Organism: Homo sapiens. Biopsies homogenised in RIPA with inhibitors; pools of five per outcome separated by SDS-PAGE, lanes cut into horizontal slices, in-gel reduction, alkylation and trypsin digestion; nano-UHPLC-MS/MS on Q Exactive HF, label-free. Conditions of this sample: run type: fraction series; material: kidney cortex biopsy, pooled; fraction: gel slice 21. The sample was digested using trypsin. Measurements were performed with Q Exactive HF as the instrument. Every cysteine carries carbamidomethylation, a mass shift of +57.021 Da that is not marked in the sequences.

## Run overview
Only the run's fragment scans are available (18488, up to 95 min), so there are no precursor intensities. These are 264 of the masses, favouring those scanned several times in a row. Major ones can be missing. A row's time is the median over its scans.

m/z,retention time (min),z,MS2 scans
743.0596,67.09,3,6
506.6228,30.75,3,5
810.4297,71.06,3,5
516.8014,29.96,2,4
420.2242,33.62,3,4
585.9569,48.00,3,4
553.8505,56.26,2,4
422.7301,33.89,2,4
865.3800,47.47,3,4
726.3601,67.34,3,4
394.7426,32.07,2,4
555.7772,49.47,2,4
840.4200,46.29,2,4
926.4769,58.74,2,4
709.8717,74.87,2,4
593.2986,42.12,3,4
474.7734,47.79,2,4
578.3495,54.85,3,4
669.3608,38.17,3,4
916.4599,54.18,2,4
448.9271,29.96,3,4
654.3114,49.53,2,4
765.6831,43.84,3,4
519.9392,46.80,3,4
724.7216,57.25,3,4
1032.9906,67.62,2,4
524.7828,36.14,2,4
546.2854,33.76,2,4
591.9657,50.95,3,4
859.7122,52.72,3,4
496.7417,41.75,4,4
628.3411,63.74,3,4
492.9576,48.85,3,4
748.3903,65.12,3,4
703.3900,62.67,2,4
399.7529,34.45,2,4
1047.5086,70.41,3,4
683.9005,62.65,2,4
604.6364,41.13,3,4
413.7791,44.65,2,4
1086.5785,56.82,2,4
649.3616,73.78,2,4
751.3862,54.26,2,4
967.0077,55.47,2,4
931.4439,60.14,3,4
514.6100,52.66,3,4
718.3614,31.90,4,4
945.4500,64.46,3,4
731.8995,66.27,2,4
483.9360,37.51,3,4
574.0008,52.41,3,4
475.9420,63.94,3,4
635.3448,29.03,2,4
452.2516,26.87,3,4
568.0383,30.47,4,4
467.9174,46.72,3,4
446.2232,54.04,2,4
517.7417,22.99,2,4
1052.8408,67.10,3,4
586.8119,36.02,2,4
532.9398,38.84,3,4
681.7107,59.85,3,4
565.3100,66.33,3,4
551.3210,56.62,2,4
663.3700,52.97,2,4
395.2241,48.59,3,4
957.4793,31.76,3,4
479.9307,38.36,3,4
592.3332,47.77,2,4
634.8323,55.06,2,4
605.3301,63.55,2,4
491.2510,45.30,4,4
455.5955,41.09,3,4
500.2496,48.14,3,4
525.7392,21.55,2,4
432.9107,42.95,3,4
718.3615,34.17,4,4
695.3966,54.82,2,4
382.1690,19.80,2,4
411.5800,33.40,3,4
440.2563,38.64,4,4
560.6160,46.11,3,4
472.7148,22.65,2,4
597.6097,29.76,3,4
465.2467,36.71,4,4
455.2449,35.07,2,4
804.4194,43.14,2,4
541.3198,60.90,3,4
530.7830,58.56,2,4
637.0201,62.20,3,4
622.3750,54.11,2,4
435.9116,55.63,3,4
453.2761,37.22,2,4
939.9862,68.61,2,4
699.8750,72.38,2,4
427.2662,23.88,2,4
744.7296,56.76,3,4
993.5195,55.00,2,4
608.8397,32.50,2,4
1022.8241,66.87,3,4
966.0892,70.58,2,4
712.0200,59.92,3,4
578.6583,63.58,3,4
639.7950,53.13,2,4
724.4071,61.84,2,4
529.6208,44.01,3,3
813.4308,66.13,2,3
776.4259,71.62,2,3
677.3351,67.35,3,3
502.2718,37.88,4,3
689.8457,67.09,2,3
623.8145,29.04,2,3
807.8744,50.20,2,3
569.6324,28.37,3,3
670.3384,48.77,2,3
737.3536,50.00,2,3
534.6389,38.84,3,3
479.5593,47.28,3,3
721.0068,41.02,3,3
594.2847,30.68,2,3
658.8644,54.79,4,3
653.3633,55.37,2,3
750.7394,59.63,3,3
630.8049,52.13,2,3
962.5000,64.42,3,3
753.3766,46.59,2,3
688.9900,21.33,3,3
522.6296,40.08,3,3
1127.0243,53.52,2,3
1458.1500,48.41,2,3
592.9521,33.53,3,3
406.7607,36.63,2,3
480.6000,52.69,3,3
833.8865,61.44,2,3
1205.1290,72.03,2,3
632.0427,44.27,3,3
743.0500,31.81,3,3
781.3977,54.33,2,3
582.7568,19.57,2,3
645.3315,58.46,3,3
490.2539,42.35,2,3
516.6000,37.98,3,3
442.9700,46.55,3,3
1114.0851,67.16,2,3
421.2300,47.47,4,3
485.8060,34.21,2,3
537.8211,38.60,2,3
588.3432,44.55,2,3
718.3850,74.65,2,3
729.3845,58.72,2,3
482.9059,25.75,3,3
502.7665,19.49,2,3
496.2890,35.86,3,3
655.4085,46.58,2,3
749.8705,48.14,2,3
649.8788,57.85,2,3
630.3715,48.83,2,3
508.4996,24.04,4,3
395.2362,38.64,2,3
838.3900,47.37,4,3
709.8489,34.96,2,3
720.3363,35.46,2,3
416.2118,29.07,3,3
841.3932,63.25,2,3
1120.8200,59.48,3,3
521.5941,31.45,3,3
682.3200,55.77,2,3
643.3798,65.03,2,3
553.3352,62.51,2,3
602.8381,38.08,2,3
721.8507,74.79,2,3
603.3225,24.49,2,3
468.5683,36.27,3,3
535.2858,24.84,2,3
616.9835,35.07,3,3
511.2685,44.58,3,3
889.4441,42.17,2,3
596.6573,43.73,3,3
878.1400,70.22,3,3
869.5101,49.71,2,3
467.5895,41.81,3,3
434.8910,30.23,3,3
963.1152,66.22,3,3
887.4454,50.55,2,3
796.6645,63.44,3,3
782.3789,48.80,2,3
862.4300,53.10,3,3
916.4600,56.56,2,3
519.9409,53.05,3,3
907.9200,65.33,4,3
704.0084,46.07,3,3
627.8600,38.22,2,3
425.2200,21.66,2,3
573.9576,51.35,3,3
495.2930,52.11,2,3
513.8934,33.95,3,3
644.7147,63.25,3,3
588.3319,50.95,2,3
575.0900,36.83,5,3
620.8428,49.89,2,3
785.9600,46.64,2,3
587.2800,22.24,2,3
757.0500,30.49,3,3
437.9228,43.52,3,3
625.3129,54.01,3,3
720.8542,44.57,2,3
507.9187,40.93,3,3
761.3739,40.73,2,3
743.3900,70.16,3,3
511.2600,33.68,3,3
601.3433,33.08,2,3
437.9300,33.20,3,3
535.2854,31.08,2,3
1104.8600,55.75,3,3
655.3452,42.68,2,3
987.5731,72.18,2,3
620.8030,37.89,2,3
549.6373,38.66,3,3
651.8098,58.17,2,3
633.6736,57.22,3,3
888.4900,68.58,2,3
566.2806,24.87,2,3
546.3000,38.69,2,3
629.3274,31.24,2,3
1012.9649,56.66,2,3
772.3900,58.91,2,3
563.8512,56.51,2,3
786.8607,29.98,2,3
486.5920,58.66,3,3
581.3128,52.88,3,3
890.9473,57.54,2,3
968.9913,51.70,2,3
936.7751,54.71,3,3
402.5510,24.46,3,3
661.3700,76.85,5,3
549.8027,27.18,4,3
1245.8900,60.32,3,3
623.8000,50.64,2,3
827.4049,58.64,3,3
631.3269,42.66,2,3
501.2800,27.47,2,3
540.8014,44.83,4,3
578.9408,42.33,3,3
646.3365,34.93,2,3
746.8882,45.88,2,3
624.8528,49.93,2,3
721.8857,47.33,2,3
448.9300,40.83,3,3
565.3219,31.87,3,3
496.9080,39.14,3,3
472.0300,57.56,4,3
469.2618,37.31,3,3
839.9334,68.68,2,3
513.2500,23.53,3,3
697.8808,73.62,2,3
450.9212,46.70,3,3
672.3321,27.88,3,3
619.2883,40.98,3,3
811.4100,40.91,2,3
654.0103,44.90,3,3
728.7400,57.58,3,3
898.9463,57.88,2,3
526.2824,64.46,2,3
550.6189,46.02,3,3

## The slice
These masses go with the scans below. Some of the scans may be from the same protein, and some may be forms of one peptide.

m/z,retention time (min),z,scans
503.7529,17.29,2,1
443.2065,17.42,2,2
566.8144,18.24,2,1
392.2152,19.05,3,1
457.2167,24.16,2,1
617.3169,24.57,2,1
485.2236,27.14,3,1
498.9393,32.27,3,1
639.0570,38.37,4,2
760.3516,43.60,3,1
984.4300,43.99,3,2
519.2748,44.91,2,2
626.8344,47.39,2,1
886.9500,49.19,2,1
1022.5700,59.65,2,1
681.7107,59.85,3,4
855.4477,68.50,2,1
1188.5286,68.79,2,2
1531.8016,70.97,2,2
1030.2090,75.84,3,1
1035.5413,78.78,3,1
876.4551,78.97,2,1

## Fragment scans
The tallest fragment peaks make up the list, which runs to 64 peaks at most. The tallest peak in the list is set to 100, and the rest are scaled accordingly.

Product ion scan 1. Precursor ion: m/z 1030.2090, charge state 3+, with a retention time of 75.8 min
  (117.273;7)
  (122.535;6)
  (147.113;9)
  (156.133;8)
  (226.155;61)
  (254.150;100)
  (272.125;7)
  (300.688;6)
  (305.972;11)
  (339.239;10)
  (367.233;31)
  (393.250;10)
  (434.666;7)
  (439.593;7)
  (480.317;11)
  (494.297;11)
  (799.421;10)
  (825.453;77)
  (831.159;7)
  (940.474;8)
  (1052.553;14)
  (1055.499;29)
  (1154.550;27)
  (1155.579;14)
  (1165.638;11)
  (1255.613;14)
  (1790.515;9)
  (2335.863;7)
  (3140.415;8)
Match: [Delta:H(2)C(2)]-NIILEEGKEILVGDVGQTVDDPYATFVK (about even, 40%) / none of these (about even, 60%)
Protein: Cofilin-1 (CFL1, P23528), if the peptide is right
Annotation: y1 (147.113) | a2 (226.155) | b2 (254.150) | int(VGD) (272.125) | a3 (339.239) | b3 (367.233) | y3 (393.250) | b4 (480.317) | y4 (494.297) | y7 (825.453) | y8 (940.474) | b9 (1052.553) | y9 (1055.499) | y10 (1154.550) | b10 (1165.638) | y11 (1255.613)

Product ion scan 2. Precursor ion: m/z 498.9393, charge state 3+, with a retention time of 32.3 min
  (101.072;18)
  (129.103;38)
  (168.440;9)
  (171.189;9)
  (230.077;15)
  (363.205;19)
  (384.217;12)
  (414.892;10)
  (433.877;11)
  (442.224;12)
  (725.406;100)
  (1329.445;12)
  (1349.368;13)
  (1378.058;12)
Match: KKHMISM[Oxidation]HPITR (less likely, 35%) / KKHM[Oxidation]ISMHPITR (less likely, 25%) / none of these (about even, 40%)
Positional isomers that this scan does not fully resolve.
Protein: Zinc finger protein 705A (ZNF705A, Q6ZN79), if the peptide is right
Annotation (top candidate): b2++ (129.103) | b6++ (363.205) | b6 (725.406)

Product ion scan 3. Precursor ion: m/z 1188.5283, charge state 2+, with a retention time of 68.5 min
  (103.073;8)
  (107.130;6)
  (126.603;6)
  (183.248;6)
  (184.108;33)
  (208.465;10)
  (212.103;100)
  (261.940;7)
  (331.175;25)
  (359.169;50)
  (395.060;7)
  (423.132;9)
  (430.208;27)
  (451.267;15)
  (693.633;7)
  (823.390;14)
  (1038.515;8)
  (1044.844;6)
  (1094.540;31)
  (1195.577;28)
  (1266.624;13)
Match: [Delta:H(2)C(2)]-NAFACFDEEATGTIQEDYLR (about even, 40%) / none of these (about even, 60%)
Protein: Myosin regulatory light chain 12A (MYL12A, P19105) (or a close relative), if the peptide is right
Annotation: a2 (184.108) | b2 (212.103) | a3 (331.175) | b3 (359.169) | int(CFD) (423.132) | b4 (430.208) | y3 (451.267) | y6 (823.390) | y9 (1094.540) | y10 (1195.577) | y11 (1266.624)

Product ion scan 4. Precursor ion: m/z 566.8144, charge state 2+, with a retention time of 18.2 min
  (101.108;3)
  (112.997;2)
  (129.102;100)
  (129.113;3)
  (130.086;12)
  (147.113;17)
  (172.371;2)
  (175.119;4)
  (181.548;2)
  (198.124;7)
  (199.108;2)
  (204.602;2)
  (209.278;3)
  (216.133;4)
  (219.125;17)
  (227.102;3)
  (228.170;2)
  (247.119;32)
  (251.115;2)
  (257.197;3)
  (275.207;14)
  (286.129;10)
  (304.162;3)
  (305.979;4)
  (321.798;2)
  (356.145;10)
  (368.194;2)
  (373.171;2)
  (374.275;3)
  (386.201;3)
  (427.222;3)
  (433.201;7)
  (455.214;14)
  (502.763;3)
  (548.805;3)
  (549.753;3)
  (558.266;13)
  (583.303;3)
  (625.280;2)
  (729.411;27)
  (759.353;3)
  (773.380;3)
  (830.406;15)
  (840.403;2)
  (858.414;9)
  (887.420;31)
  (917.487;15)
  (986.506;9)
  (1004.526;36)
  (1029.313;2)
Match: KSSTPEEVKK (almost certain, 99%)
Protein: Cofilin-1 (CFL1, P23528)
Annotation: a1 (101.108) | y1-H2O (129.102) | y1-NH3 (130.086) | y1 (147.113) | b2-H2O (198.124) | b2-NH3 (199.108) | b2 (216.133) | y2-H2O (257.197) | y2 (275.207) | int(PEE) (356.145) | int(SSTP) (373.171) | y3 (374.275) | b4-H2O (386.201) | int(PEEV) (455.214) | y9++ (502.763) | int(PEEVK) (583.303) | y6 (729.411) | b7 (759.353) | b8-H2O (840.403) | b8 (858.414) | y8 (917.487) | b9 (986.506) | y9 (1004.526)

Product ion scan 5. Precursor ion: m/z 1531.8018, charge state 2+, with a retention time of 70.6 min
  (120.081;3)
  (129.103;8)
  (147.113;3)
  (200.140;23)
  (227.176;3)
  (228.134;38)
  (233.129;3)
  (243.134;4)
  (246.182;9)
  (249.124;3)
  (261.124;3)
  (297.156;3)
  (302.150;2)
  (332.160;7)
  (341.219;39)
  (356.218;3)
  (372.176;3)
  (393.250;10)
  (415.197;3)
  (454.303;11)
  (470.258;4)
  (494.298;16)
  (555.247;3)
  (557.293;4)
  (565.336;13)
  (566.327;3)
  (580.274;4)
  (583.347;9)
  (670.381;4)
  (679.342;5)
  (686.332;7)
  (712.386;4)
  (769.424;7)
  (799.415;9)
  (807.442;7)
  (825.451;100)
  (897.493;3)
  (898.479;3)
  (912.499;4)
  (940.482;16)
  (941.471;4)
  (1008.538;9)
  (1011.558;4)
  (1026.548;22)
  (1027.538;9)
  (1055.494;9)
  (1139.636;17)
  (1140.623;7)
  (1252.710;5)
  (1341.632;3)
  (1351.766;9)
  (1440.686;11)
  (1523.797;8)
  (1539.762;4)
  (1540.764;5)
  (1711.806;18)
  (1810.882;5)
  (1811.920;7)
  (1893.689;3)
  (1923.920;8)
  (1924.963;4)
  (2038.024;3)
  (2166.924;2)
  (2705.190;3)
Match: NIILEEGKEILVGDVGQTVDDPYATFVK (almost certain, 99%)
Protein: Cofilin-1 (CFL1, P23528)
Annotation: F immonium (120.081) | y1-H2O (129.103) | y1 (147.113) | a2 (200.140) | int(II) (227.176) | b2 (228.134) | int(PY-CO) (233.129) | int(LE) (243.134) | y2 (246.182) | int(TF) (249.124) | int(PY) (261.124) | int(PYA) (332.160) | b3 (341.219) | int(ILE) (356.218) | int(LEE) (372.176) | y3 (393.250) | b4 (454.303) | y4 (494.298) | y5 (565.336) | b5-NH3 (566.327) | int(PYATF) (580.274) | b5 (583.347) | int(PYATFV) (679.342) | b6 (712.386) | b7 (769.424) | y7-H2O (807.442) | y7 (825.451) | b8 (897.493) | y8 (940.482) | b9-H2O (1008.538) | b9 (1026.548) | y9 (1055.494) | b10 (1139.636) | b11 (1252.710) | b12 (1351.766) | y13 (1440.686) | y14 (1539.762) | y14 iso1 (1540.764) | y16 (1711.806) | y17 (1810.882)

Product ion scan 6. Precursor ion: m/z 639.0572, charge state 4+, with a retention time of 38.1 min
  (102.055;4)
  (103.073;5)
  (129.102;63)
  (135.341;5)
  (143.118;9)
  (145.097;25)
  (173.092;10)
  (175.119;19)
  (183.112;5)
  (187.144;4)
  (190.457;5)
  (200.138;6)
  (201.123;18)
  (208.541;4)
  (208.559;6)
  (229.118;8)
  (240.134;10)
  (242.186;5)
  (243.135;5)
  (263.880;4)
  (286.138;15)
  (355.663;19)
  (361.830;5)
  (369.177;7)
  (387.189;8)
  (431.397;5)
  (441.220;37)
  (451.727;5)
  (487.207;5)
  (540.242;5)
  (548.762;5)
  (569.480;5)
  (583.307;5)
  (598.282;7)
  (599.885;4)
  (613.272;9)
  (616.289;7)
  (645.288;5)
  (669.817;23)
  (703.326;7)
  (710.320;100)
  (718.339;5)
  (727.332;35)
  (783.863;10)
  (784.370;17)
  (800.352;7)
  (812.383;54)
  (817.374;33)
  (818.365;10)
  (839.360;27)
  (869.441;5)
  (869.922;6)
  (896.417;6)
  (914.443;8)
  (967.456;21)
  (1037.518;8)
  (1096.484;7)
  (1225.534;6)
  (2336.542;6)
Match: TAKEGESNLGLDLEEKEPGDHER (almost certain, 99%)
Protein: Small integral membrane protein 24 (SMIM24, O75264)
Annotation: E immonium (102.055) | a2 (145.097) | b2 (173.092) | y1 (175.119) | int(AK) (200.138) | int(LD-CO) (201.123) | int(LD) (229.118) | int(LE) (243.135) | int(GLD) (286.138) | y6++ (355.663) | int(EEK-H2O) (369.177) | int(EEK) (387.189) | y3 (441.220) | int(DLEE) (487.207) | y9-NH3++ (540.242) | y9++ (548.762) | b6-H2O (598.282) | y5 (613.272) | b6 (616.289) | y11++ (669.817) | b7 (703.326) | y6 (710.320) | y12++ (727.332) | y13++ (783.863) | y13++ iso1 (784.370) | b8-NH3 (800.352) | y14++ (812.383) | b8 (817.374) | y7 (839.360) | y8 (967.456) | y9 (1096.484) | y10 (1225.534)

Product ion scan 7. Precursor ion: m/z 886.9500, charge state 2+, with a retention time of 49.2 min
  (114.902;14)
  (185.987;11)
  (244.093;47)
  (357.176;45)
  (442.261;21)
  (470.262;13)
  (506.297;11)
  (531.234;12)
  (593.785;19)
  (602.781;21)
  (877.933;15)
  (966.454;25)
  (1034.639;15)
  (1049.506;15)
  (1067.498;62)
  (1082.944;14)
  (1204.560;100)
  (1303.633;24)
Match: GGELLVHTGFLGSSQDR (highly likely, 90%)
Protein: Type-1 angiotensin II receptor-associated protein (AGTRAP, Q6RW13)
Annotation: b3 (244.093) | b4 (357.176) | a5 (442.261) | b5 (470.262) | y11-H2O++ (593.785) | y11++ (602.781) | p-H2O++ (877.933) | y9 (966.454) | y10-H2O (1049.506) | y10 (1067.498) | y11 (1204.560) | y12 (1303.633)

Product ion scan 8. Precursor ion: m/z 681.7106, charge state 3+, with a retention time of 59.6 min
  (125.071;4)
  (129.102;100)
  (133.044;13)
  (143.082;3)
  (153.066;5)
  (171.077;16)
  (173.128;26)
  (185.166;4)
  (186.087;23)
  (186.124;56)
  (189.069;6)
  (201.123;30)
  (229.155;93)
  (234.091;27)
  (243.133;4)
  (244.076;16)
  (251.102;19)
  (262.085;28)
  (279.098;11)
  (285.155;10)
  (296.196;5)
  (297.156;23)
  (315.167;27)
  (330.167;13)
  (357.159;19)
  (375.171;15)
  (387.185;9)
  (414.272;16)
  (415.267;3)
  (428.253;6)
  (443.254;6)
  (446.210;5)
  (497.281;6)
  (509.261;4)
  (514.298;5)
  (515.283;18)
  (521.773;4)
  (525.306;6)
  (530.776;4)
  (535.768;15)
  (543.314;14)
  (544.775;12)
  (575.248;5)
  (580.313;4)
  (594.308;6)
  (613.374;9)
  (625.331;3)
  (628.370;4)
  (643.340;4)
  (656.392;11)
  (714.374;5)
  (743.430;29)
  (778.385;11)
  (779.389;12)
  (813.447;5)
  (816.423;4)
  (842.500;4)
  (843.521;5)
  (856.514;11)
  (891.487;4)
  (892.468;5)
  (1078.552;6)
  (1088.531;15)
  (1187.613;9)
Match: CTLAEKLGGSAVISLEGKPL (almost certain, 99%)
Protein: Cofilin-1 (CFL1, P23528)
Annotation: a1 (133.044) | int(IS-CO) (173.128) | int(GK) (186.124) | int(IS) (201.123) | y2 (229.155) | a2 (234.091) | int(LE) (243.133) | b2-H2O (244.076) | b2 (262.085) | int(EGK-H2O) (297.156) | int(EGK) (315.167) | int(SLE) (330.167) | b3-H2O (357.159) | b3 (375.171) | int(SLEG) (387.185) | y4 (414.272) | int(EKLG) (428.253) | b4 (446.210) | b10++ (509.261) | y5-H2O (525.306) | b11-H2O++ (535.768) | y5 (543.314) | b11++ (544.775) | b5 (575.248) | b12++ (594.308) | y19+++ (628.370) | y6 (656.392) | y7 (743.430) | b7 (816.423) | y8 (856.514) | b11 (1088.531) | b12 (1187.613)

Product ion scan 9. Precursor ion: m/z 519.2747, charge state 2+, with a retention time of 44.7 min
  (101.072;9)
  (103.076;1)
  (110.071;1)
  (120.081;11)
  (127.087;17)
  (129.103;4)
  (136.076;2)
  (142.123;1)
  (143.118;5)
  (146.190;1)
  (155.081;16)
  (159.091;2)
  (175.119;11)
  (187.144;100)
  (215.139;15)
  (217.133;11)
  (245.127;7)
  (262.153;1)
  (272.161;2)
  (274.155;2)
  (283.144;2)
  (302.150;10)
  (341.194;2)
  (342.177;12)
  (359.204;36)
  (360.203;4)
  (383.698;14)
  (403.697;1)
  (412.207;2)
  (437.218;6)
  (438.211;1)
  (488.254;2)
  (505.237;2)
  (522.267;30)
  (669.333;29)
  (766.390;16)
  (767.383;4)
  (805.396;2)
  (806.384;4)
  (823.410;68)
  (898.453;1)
Match: TLGPFYPSR (almost certain, 99%)
Protein: Alpha-crystallin A chain (CRYAA, P02489)
Annotation: F immonium (120.081) | int(GP-CO) (127.087) | Y immonium (136.076) | int(GP) (155.081) | y1 (175.119) | a2 (187.144) | b2 (215.139) | y2-NH3 (245.127) | y2 (262.153) | b3 (272.161) | int(GPF) (302.150) | y3-H2O (341.194) | y3-NH3 (342.177) | y3 (359.204) | y6++ (383.698) | y7-NH3++ (403.697) | y7++ (412.207) | y4-NH3 (505.237) | y4 (522.267) | y5 (669.333) | y6 (766.390) | y7-H2O (805.396) | y7-NH3 (806.384) | y7 (823.410)

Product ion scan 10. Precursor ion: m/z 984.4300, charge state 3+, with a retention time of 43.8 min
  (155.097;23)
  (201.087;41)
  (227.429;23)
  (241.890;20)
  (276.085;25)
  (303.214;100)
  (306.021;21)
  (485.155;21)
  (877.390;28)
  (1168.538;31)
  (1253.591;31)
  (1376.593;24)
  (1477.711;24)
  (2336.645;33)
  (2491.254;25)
Match: AEDEEETTFRMESNLYQDQSEDKR isolated at M+1 (about even, 60%) / none of these (about even, 40%)
Protein: Small integral membrane protein 24 (SMIM24, O75264), if the peptide is right
Annotation: b2 (201.087) | y2 (303.214) | y7 (877.390) | y9 (1168.538)

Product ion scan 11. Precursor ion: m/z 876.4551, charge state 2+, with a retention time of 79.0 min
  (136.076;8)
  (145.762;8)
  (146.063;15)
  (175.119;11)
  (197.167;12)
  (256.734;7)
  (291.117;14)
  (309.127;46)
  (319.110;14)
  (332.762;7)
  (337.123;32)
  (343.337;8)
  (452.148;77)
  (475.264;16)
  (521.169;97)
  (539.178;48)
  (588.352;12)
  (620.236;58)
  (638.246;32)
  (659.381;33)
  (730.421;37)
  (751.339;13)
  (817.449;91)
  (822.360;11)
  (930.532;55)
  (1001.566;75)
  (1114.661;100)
Match: [Delta:H(2)C(2)]-M[Oxidation]YDSVLALSAALQATR (highly likely, 90%)
Protein: Claudin-7 (CLDN7, O95471)
Annotation: Y immonium (136.076) | a1 (146.063) | y1 (175.119) | a2 (309.127) | b2-H2O (319.110) | b2 (337.123) | b3 (452.148) | y4 (475.264) | b4-H2O (521.169) | b4 (539.178) | y5 (588.352) | b5-H2O (620.236) | b5 (638.246) | y6 (659.381) | y7 (730.421) | b6 (751.339) | y8 (817.449) | b7 (822.360) | y9 (930.532) | y10 (1001.566) | y11 (1114.661)

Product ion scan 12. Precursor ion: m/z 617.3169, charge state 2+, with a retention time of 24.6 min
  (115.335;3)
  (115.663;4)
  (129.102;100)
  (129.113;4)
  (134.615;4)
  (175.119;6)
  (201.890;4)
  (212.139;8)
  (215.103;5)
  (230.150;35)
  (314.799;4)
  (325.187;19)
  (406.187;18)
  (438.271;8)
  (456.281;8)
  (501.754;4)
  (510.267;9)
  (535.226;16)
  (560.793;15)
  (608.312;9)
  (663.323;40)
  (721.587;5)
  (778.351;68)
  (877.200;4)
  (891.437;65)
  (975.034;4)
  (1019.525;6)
Match: [Acetyl]-ATKIDKEACR (almost certain, 99%)
Protein: Coactosin-like protein (COTL1, Q14019)
Annotation: R immonium (129.113) | y1 (175.119) | int(TK-H2O) (212.139) | b2 (215.103) | int(TK) (230.150) | b3-H2O (325.187) | y3 (406.187) | b4-H2O (438.271) | b4 (456.281) | y8-NH3++ (501.754) | y8++ (510.267) | y4 (535.226) | y9++ (560.793) | p-H2O++ (608.312) | y5 (663.323) | y6 (778.351) | y7 (891.437) | y8 (1019.525)

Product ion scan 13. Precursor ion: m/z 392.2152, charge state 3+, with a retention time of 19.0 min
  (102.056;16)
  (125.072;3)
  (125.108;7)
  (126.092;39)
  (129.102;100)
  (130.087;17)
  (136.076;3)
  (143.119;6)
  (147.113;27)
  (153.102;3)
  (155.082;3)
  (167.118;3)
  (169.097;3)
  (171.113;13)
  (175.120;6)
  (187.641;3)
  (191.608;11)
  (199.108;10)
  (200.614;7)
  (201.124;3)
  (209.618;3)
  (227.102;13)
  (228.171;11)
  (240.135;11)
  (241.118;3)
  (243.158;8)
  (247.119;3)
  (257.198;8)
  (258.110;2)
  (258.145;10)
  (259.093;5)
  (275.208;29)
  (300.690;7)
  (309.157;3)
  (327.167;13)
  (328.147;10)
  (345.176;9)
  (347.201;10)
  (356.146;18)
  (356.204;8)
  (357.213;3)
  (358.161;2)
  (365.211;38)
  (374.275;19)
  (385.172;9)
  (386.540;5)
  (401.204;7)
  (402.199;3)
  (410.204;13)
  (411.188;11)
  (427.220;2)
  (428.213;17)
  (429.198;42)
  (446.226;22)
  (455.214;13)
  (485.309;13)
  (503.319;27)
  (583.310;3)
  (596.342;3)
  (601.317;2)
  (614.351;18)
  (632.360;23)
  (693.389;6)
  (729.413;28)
Compared with scan 4, this peptide measures about 42.01 Da heavier. Shared peaks include scan 4's y1, y2, y3 and y6. Shifted by that mass: that scan's b2 to 258.145.
Match: [Acetyl]-KSSTPEEVKK (highly likely, 90%)
Protein: Cofilin-1 (CFL1, P23528)
Annotation: E immonium (102.056) | y1-H2O (129.102) | y1-NH3 (130.087) | a1 (143.119) | y1 (147.113) | b1 (171.113) | y3++ (187.641) | int(TP) (199.108) | int(PE) (227.102) | int(VK) (228.171) | b2-H2O (240.135) | b2-NH3 (241.118) | y4-H2O++ (243.158) | y2-H2O (257.198) | b2 (258.145) | int(EE) (259.093) | y2 (275.208) | b3-H2O (327.167) | b3-NH3 (328.147) | b3 (345.176) | int(PEE) (356.146) | y6-H2O++ (356.204) | int(EVK) (357.213) | int(EEV) (358.161) | y6++ (365.211) | y3 (374.275) | p-NH3+++ (386.540) | b4-H2O (428.213) | b4-NH3 (429.198) | b4 (446.226) | int(PEEV) (455.214) | y4-H2O (485.309) | y4 (503.319) | int(PEEVK) (583.310) | y5-H2O (614.351) | y5 (632.360) | y6 (729.413)

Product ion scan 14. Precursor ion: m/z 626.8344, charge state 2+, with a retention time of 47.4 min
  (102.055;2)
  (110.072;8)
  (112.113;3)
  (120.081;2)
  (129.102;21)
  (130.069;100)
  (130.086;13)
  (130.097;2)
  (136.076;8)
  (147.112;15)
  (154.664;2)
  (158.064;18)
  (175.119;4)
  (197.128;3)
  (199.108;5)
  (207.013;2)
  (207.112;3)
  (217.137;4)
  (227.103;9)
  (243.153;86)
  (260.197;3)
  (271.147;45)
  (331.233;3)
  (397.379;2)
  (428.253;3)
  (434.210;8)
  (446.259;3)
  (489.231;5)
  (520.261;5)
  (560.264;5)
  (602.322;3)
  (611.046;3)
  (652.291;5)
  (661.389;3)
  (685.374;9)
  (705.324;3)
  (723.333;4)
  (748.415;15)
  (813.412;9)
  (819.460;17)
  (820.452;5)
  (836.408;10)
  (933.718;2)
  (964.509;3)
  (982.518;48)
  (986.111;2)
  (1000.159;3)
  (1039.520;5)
Match: [Delta:H(2)C(2)]-MIYASSKDAIK (highly likely, 85%) / none of these (less likely, 15%)
Protein: Cofilin-1 (CFL1, P23528) (or a close relative)
Annotation: y1-H2O (129.102) | a1 (130.069) | y1-NH3 (130.086) | Y immonium (136.076) | y1 (147.112) | b1 (158.064) | a2 (243.153) | y2 (260.197) | b2 (271.147) | y3 (331.233) | y4-H2O (428.253) | b3 (434.210) | y4 (446.259) | y6 (661.389) | y7 (748.415) | y8 (819.460) | y9-H2O (964.509) | y9 (982.518)

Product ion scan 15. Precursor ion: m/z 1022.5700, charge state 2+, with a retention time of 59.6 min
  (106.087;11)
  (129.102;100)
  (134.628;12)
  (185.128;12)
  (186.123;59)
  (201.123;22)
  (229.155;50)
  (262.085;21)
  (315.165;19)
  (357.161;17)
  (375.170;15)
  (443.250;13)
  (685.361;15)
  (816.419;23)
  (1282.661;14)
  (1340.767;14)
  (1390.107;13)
Match: CTLAEKLGGSAVISLEGKPL isolated at M+1 (highly likely, 90%)
Protein: Cofilin-1 (CFL1, P23528)
Annotation: y2 (229.155) | b2 (262.085) | int(EGK) (315.165) | b3-H2O (357.161) | b3 (375.170) | int(ISLE) (443.250) | b14-H2O++ (685.361) | b7 (816.419) | b13-H2O (1282.661) | y14 (1340.767)

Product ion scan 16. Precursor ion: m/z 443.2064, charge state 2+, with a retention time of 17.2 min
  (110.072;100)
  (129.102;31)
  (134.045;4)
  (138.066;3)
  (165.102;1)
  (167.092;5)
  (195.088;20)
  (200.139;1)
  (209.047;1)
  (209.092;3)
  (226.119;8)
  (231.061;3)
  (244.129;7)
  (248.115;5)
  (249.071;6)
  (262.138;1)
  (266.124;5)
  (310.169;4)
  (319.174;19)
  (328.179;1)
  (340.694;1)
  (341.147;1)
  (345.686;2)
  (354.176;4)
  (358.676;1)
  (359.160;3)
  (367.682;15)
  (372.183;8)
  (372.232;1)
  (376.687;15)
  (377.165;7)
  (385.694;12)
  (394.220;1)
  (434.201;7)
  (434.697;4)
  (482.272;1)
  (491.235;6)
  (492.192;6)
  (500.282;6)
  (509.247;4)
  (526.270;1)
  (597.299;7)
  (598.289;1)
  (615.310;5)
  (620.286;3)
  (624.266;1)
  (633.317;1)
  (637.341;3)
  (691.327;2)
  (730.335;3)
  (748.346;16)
Match: HGAKDKDD (almost certain, 99%)
Protein: Myosin regulatory light chain 12A (MYL12A, P19105) (or a close relative)
Annotation: H immonium (110.072) | y1 (134.045) | a2 (167.092) | b2 (195.088) | int(AK) (200.139) | y2-H2O (231.061) | int(KD) (244.129) | b3-H2O (248.115) | y2 (249.071) | b3 (266.124) | b6-H2O++ (310.169) | b6++ (319.174) | y3-H2O (359.160) | b7-H2O++ (367.682) | b7++ (376.687) | y3 (377.165) | b4 (394.220) | p-H2O++ (434.201) | p-NH3++ (434.697) | b5-H2O (491.235) | y4 (492.192) | b5 (509.247) | y5 (620.286) | b6 (637.341) | y6 (691.327) | y7-H2O (730.335) | y7 (748.346)

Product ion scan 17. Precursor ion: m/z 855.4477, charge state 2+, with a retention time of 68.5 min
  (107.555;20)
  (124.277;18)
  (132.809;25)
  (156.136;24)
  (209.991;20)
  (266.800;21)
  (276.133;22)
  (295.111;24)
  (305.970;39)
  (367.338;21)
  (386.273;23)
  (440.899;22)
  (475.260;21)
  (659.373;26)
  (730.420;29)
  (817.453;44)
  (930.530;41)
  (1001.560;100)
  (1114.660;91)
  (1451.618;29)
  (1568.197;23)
Against scan 11, this peptide measures about 42.01 Da lighter. The peaks in common include scan 11's y4, y6, y7, y8, y9, y10 and y11. Moved by the same mass: scan 11's b2 to 295.111.
Match: MYDSVLALSAALQATR (almost certain, 99%)
Protein: Claudin-7 (CLDN7, O95471)
Annotation: b2 (295.111) | y4 (475.260) | y6 (659.373) | y7 (730.420) | y8 (817.453) | y9 (930.530) | y10 (1001.560) | y11 (1114.660)

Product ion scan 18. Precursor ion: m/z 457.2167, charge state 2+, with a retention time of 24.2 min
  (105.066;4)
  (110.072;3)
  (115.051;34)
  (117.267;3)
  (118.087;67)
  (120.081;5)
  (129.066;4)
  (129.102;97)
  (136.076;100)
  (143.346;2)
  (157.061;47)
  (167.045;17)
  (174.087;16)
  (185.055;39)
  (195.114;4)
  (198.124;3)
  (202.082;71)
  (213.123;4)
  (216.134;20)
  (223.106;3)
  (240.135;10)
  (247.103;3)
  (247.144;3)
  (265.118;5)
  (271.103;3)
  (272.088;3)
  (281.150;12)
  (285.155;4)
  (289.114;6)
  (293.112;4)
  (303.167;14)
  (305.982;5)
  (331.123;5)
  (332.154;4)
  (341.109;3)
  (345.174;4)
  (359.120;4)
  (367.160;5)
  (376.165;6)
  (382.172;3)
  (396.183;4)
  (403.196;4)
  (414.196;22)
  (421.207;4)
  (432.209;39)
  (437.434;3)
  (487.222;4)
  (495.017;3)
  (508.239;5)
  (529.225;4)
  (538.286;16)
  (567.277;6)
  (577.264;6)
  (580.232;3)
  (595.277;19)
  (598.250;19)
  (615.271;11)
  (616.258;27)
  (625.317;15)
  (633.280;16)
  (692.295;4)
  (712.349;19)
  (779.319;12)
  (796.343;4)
Match: SNSSKEYV (almost certain, 98%)
Protein: Claudin-7 (CLDN7, O95471)
Annotation: y1 (118.087) | Y immonium (136.076) | a2 (174.087) | b2-NH3 (185.055) | int(SK-H2O) (198.124) | b2 (202.082) | int(SK) (216.134) | int(EY-CO) (265.118) | b3-H2O (271.103) | b3-NH3 (272.088) | y2 (281.150) | int(SSK-H2O) (285.155) | b3 (289.114) | int(EY) (293.112) | int(SSK) (303.167) | int(SKE) (345.174) | b4-NH3 (359.120) | int(KEY-H2O) (403.196) | int(KEY) (421.207) | int(SSKE) (432.209) | int(SKEY) (508.239) | y4 (538.286) | b6-H2O (615.271) | b6-NH3 (616.258) | y5 (625.317) | b6 (633.280) | y6 (712.349) | b7-NH3 (779.319) | b7 (796.343)

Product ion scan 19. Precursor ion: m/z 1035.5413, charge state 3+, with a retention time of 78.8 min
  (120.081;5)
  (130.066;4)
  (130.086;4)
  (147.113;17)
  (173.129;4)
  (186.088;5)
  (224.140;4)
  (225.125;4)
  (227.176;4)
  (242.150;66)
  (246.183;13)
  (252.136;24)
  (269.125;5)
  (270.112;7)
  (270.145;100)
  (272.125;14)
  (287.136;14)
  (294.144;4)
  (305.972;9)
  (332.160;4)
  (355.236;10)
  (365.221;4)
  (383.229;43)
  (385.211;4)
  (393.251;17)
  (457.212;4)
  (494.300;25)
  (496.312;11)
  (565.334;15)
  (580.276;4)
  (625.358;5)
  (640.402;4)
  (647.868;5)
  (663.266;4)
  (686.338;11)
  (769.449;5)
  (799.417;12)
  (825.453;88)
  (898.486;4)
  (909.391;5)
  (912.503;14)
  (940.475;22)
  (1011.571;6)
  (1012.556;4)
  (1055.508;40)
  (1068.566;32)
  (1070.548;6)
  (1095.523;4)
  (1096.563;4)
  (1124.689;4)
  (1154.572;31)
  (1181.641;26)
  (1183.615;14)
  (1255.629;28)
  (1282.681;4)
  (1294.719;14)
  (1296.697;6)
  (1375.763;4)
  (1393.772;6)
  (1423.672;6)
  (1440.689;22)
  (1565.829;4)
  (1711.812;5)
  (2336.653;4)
Relative to scan 5, the neutral mass is about 42.01 Da heavier. Recurring here: scan 5's y3, y4, y5, y7, y8, y9, y13 and y16. Shifted by that mass: that scan's b2 to 270.145, b3 to 383.229, b4 to 496.312, b5 to 625.358, b9 to 1068.566.
Match: [Acetyl]-NIILEEGKEILVGDVGQTVDDPYATFVK (highly likely, 85%) / none of these (less likely, 15%)
Protein: Cofilin-1 (CFL1, P23528)
Annotation: F immonium (120.081) | y1-NH3 (130.086) | y1 (147.113) | int(GQ) (186.088) | int(II) (227.176) | a2 (242.150) | y2 (246.183) | b2-H2O (252.136) | int(GQT-H2O) (269.125) | b2 (270.145) | int(VGD) (272.125) | int(GQT) (287.136) | int(PYA) (332.160) | a3 (355.236) | b3-H2O (365.221) | b3 (383.229) | int(LVGD) (385.211) | y3 (393.251) | y4 (494.300) | b4 (496.312) | y5 (565.334) | int(PYATF) (580.276) | b5 (625.358) | b11++ (647.868) | y7 (825.453) | y8 (940.475) | y9 (1055.508) | b9 (1068.566) | y10 (1154.572) | b10 (1181.641) | y11 (1255.629) | b11 (1294.719) | b12-H2O (1375.763) | b12 (1393.772) | y13-NH3 (1423.672) | y13 (1440.689) | b14 (1565.829) | y16 (1711.812)

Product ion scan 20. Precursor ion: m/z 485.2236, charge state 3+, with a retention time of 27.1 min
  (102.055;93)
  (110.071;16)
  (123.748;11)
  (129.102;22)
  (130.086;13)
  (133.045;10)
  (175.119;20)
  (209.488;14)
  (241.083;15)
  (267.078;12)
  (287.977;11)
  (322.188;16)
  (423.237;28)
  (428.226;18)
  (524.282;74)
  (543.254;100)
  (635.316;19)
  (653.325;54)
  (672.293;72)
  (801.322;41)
Match: ARAEDEEETTFR (almost certain, 99%)
Protein: Small integral membrane protein 24 (SMIM24, O75264)
Annotation: E immonium (102.055) | y1 (175.119) | y2 (322.188) | y3 (423.237) | b4 (428.226) | y4 (524.282) | b5 (543.254) | y5-H2O (635.316) | y5 (653.325) | b6 (672.293)

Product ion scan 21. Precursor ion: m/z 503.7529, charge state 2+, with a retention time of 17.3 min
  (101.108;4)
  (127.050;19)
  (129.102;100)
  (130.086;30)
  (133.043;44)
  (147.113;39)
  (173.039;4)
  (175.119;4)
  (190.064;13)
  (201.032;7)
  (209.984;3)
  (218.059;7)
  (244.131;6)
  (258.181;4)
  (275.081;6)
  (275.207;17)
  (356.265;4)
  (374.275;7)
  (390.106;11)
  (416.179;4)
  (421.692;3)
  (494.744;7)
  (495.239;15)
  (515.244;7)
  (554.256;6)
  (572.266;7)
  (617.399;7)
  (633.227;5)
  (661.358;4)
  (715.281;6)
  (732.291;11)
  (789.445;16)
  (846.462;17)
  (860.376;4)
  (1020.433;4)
Match: CGGDDKVKK (almost certain, 99%)
Protein: Claudin-7 (CLDN7, O95471)
Annotation: K immonium (101.108) | y1-H2O (129.102) | y1-NH3 (130.086) | a1 (133.043) | y1 (147.113) | a2 (190.064) | b2 (218.059) | int(DK) (244.131) | y2-NH3 (258.181) | b3 (275.081) | y2 (275.207) | y3-H2O (356.265) | y3 (374.275) | b4 (390.106) | int(GDDK) (416.179) | b8-H2O++ (421.692) | p-H2O++ (494.744) | p-NH3++ (495.239) | y5 (617.399) | b6 (633.227) | b7-NH3 (715.281) | b7 (732.291) | y7 (789.445) | y8 (846.462) | b8 (860.376)

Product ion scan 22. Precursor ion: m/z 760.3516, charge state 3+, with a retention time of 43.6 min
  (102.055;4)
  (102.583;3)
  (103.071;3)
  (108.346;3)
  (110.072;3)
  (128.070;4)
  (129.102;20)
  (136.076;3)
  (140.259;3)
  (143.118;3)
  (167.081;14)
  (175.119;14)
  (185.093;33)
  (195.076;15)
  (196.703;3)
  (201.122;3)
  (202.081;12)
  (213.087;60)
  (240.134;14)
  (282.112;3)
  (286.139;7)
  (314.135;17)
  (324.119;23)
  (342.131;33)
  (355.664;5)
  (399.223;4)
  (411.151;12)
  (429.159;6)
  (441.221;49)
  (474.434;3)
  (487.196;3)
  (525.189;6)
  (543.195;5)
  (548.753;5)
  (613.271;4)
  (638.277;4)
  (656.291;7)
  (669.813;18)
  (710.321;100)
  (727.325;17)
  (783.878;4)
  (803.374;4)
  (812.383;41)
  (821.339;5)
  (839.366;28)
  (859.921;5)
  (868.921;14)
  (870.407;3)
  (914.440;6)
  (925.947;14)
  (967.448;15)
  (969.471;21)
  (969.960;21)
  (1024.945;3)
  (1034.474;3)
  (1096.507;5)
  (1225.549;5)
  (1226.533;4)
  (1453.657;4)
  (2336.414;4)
Compared with scan 6, the neutral mass is about 274.17 Da lighter. Recurring here: scan 6's y8, y9, y9++, y10, y11++, y12++, y13++ and y14++. Shifted by that mass: that scan's b6 to 342.131 (b3 here), b7 to 429.159 (b4 here), b8 to 543.195 (b5 here).
Match: [Delta:H(2)C(2)]-EGESNLGLDLEEKEPGDHER (highly likely, 85%) / none of these (less likely, 15%)
Protein: Small integral membrane protein 24 (SMIM24, O75264)
Annotation: E immonium (102.055) | H immonium (110.072) | a1 (128.070) | y1 (175.119) | a2 (185.093) | b2-H2O (195.076) | int(SN) (202.081) | b2 (213.087) | int(GLD) (286.139) | a3 (314.135) | b3-H2O (324.119) | b3 (342.131) | y6++ (355.664) | int(LGLD) (399.223) | b4-H2O (411.151) | b4 (429.159) | y3 (441.221) | b5-H2O (525.189) | b5 (543.195) | y9++ (548.753) | y5 (613.271) | b6-H2O (638.277) | b6 (656.291) | y11++ (669.813) | y6 (710.321) | y12++ (727.325) | y13++ (783.878) | y14-H2O++ (803.374) | y14++ (812.383) | y7-H2O (821.339) | y7 (839.366) | y15-H2O++ (859.921) | y15++ (868.921) | y16++ (925.947) | y8 (967.448) | y17++ (969.471) | y9 (1096.507) | y10 (1225.549) | y12 (1453.657)

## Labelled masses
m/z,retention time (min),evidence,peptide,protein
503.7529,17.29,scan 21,CGGDDKVKK,CLDN7
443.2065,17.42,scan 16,HGAKDKDD,MYL12A (or a close relative)
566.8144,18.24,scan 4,KSSTPEEVKK,CFL1
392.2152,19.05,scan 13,[Acetyl]-KSSTPEEVKK,CFL1
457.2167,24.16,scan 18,SNSSKEYV,CLDN7
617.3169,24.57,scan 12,[Acetyl]-ATKIDKEACR,COTL1
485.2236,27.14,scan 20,ARAEDEEETTFR,SMIM24
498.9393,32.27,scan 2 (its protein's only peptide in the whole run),KKHMISM[Oxidation]HPITR (only a guess),"ZNF705A, if the peptide is right (rests on one peptide)"
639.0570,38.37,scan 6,TAKEGESNLGLDLEEKEPGDHER,SMIM24
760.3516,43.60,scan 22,[Delta:H(2)C(2)]-EGESNLGLDLEEKEPGDHER,SMIM24
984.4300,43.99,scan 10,AEDEEETTFRMESNLYQDQSEDKR isolated at M+1 (uncertain),"SMIM24, if the peptide is right"
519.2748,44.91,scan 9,TLGPFYPSR,CRYAA
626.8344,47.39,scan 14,[Delta:H(2)C(2)]-MIYASSKDAIK,CFL1 (or a close relative)
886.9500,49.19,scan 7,GGELLVHTGFLGSSQDR,AGTRAP
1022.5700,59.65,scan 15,CTLAEKLGGSAVISLEGKPL isolated at M+1,CFL1
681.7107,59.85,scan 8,CTLAEKLGGSAVISLEGKPL,CFL1
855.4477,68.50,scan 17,MYDSVLALSAALQATR,CLDN7
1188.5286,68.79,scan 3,[Delta:H(2)C(2)]-NAFACFDEEATGTIQEDYLR (only a guess),"MYL12A (or a close relative), if the peptide is right"
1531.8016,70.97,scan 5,NIILEEGKEILVGDVGQTVDDPYATFVK,CFL1
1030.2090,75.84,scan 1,[Delta:H(2)C(2)]-NIILEEGKEILVGDVGQTVDDPYATFVK (only a guess),"CFL1, if the peptide is right"
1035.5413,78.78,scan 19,[Acetyl]-NIILEEGKEILVGDVGQTVDDPYATFVK,CFL1
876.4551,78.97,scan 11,[Delta:H(2)C(2)]-M[Oxidation]YDSVLALSAALQATR,CLDN7

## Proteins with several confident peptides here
- Scans 4, 5, 8, 13, 14, 15 and 19: 4 peptides of Cofilin-1 (CFL1, P23528). These scans cover residues 22-31, 46-73, 115-125 and 147-166 of its 166 residues. 1 of the peptides could also come from a close relative. Scan 1 may belong here too.
- Scans 6, 20 and 22: 3 peptides of Small integral membrane protein 24 (SMIM24, O75264). These scans cover residues 59-70 and 102-124 of its 130 residues. Scan 10 may belong here too.
- Scans 11, 17, 18 and 21: 3 peptides of Claudin-7 (CLDN7, O95471). These scans cover residues 66-81, 107-115 and 204-211 of its 211 residues.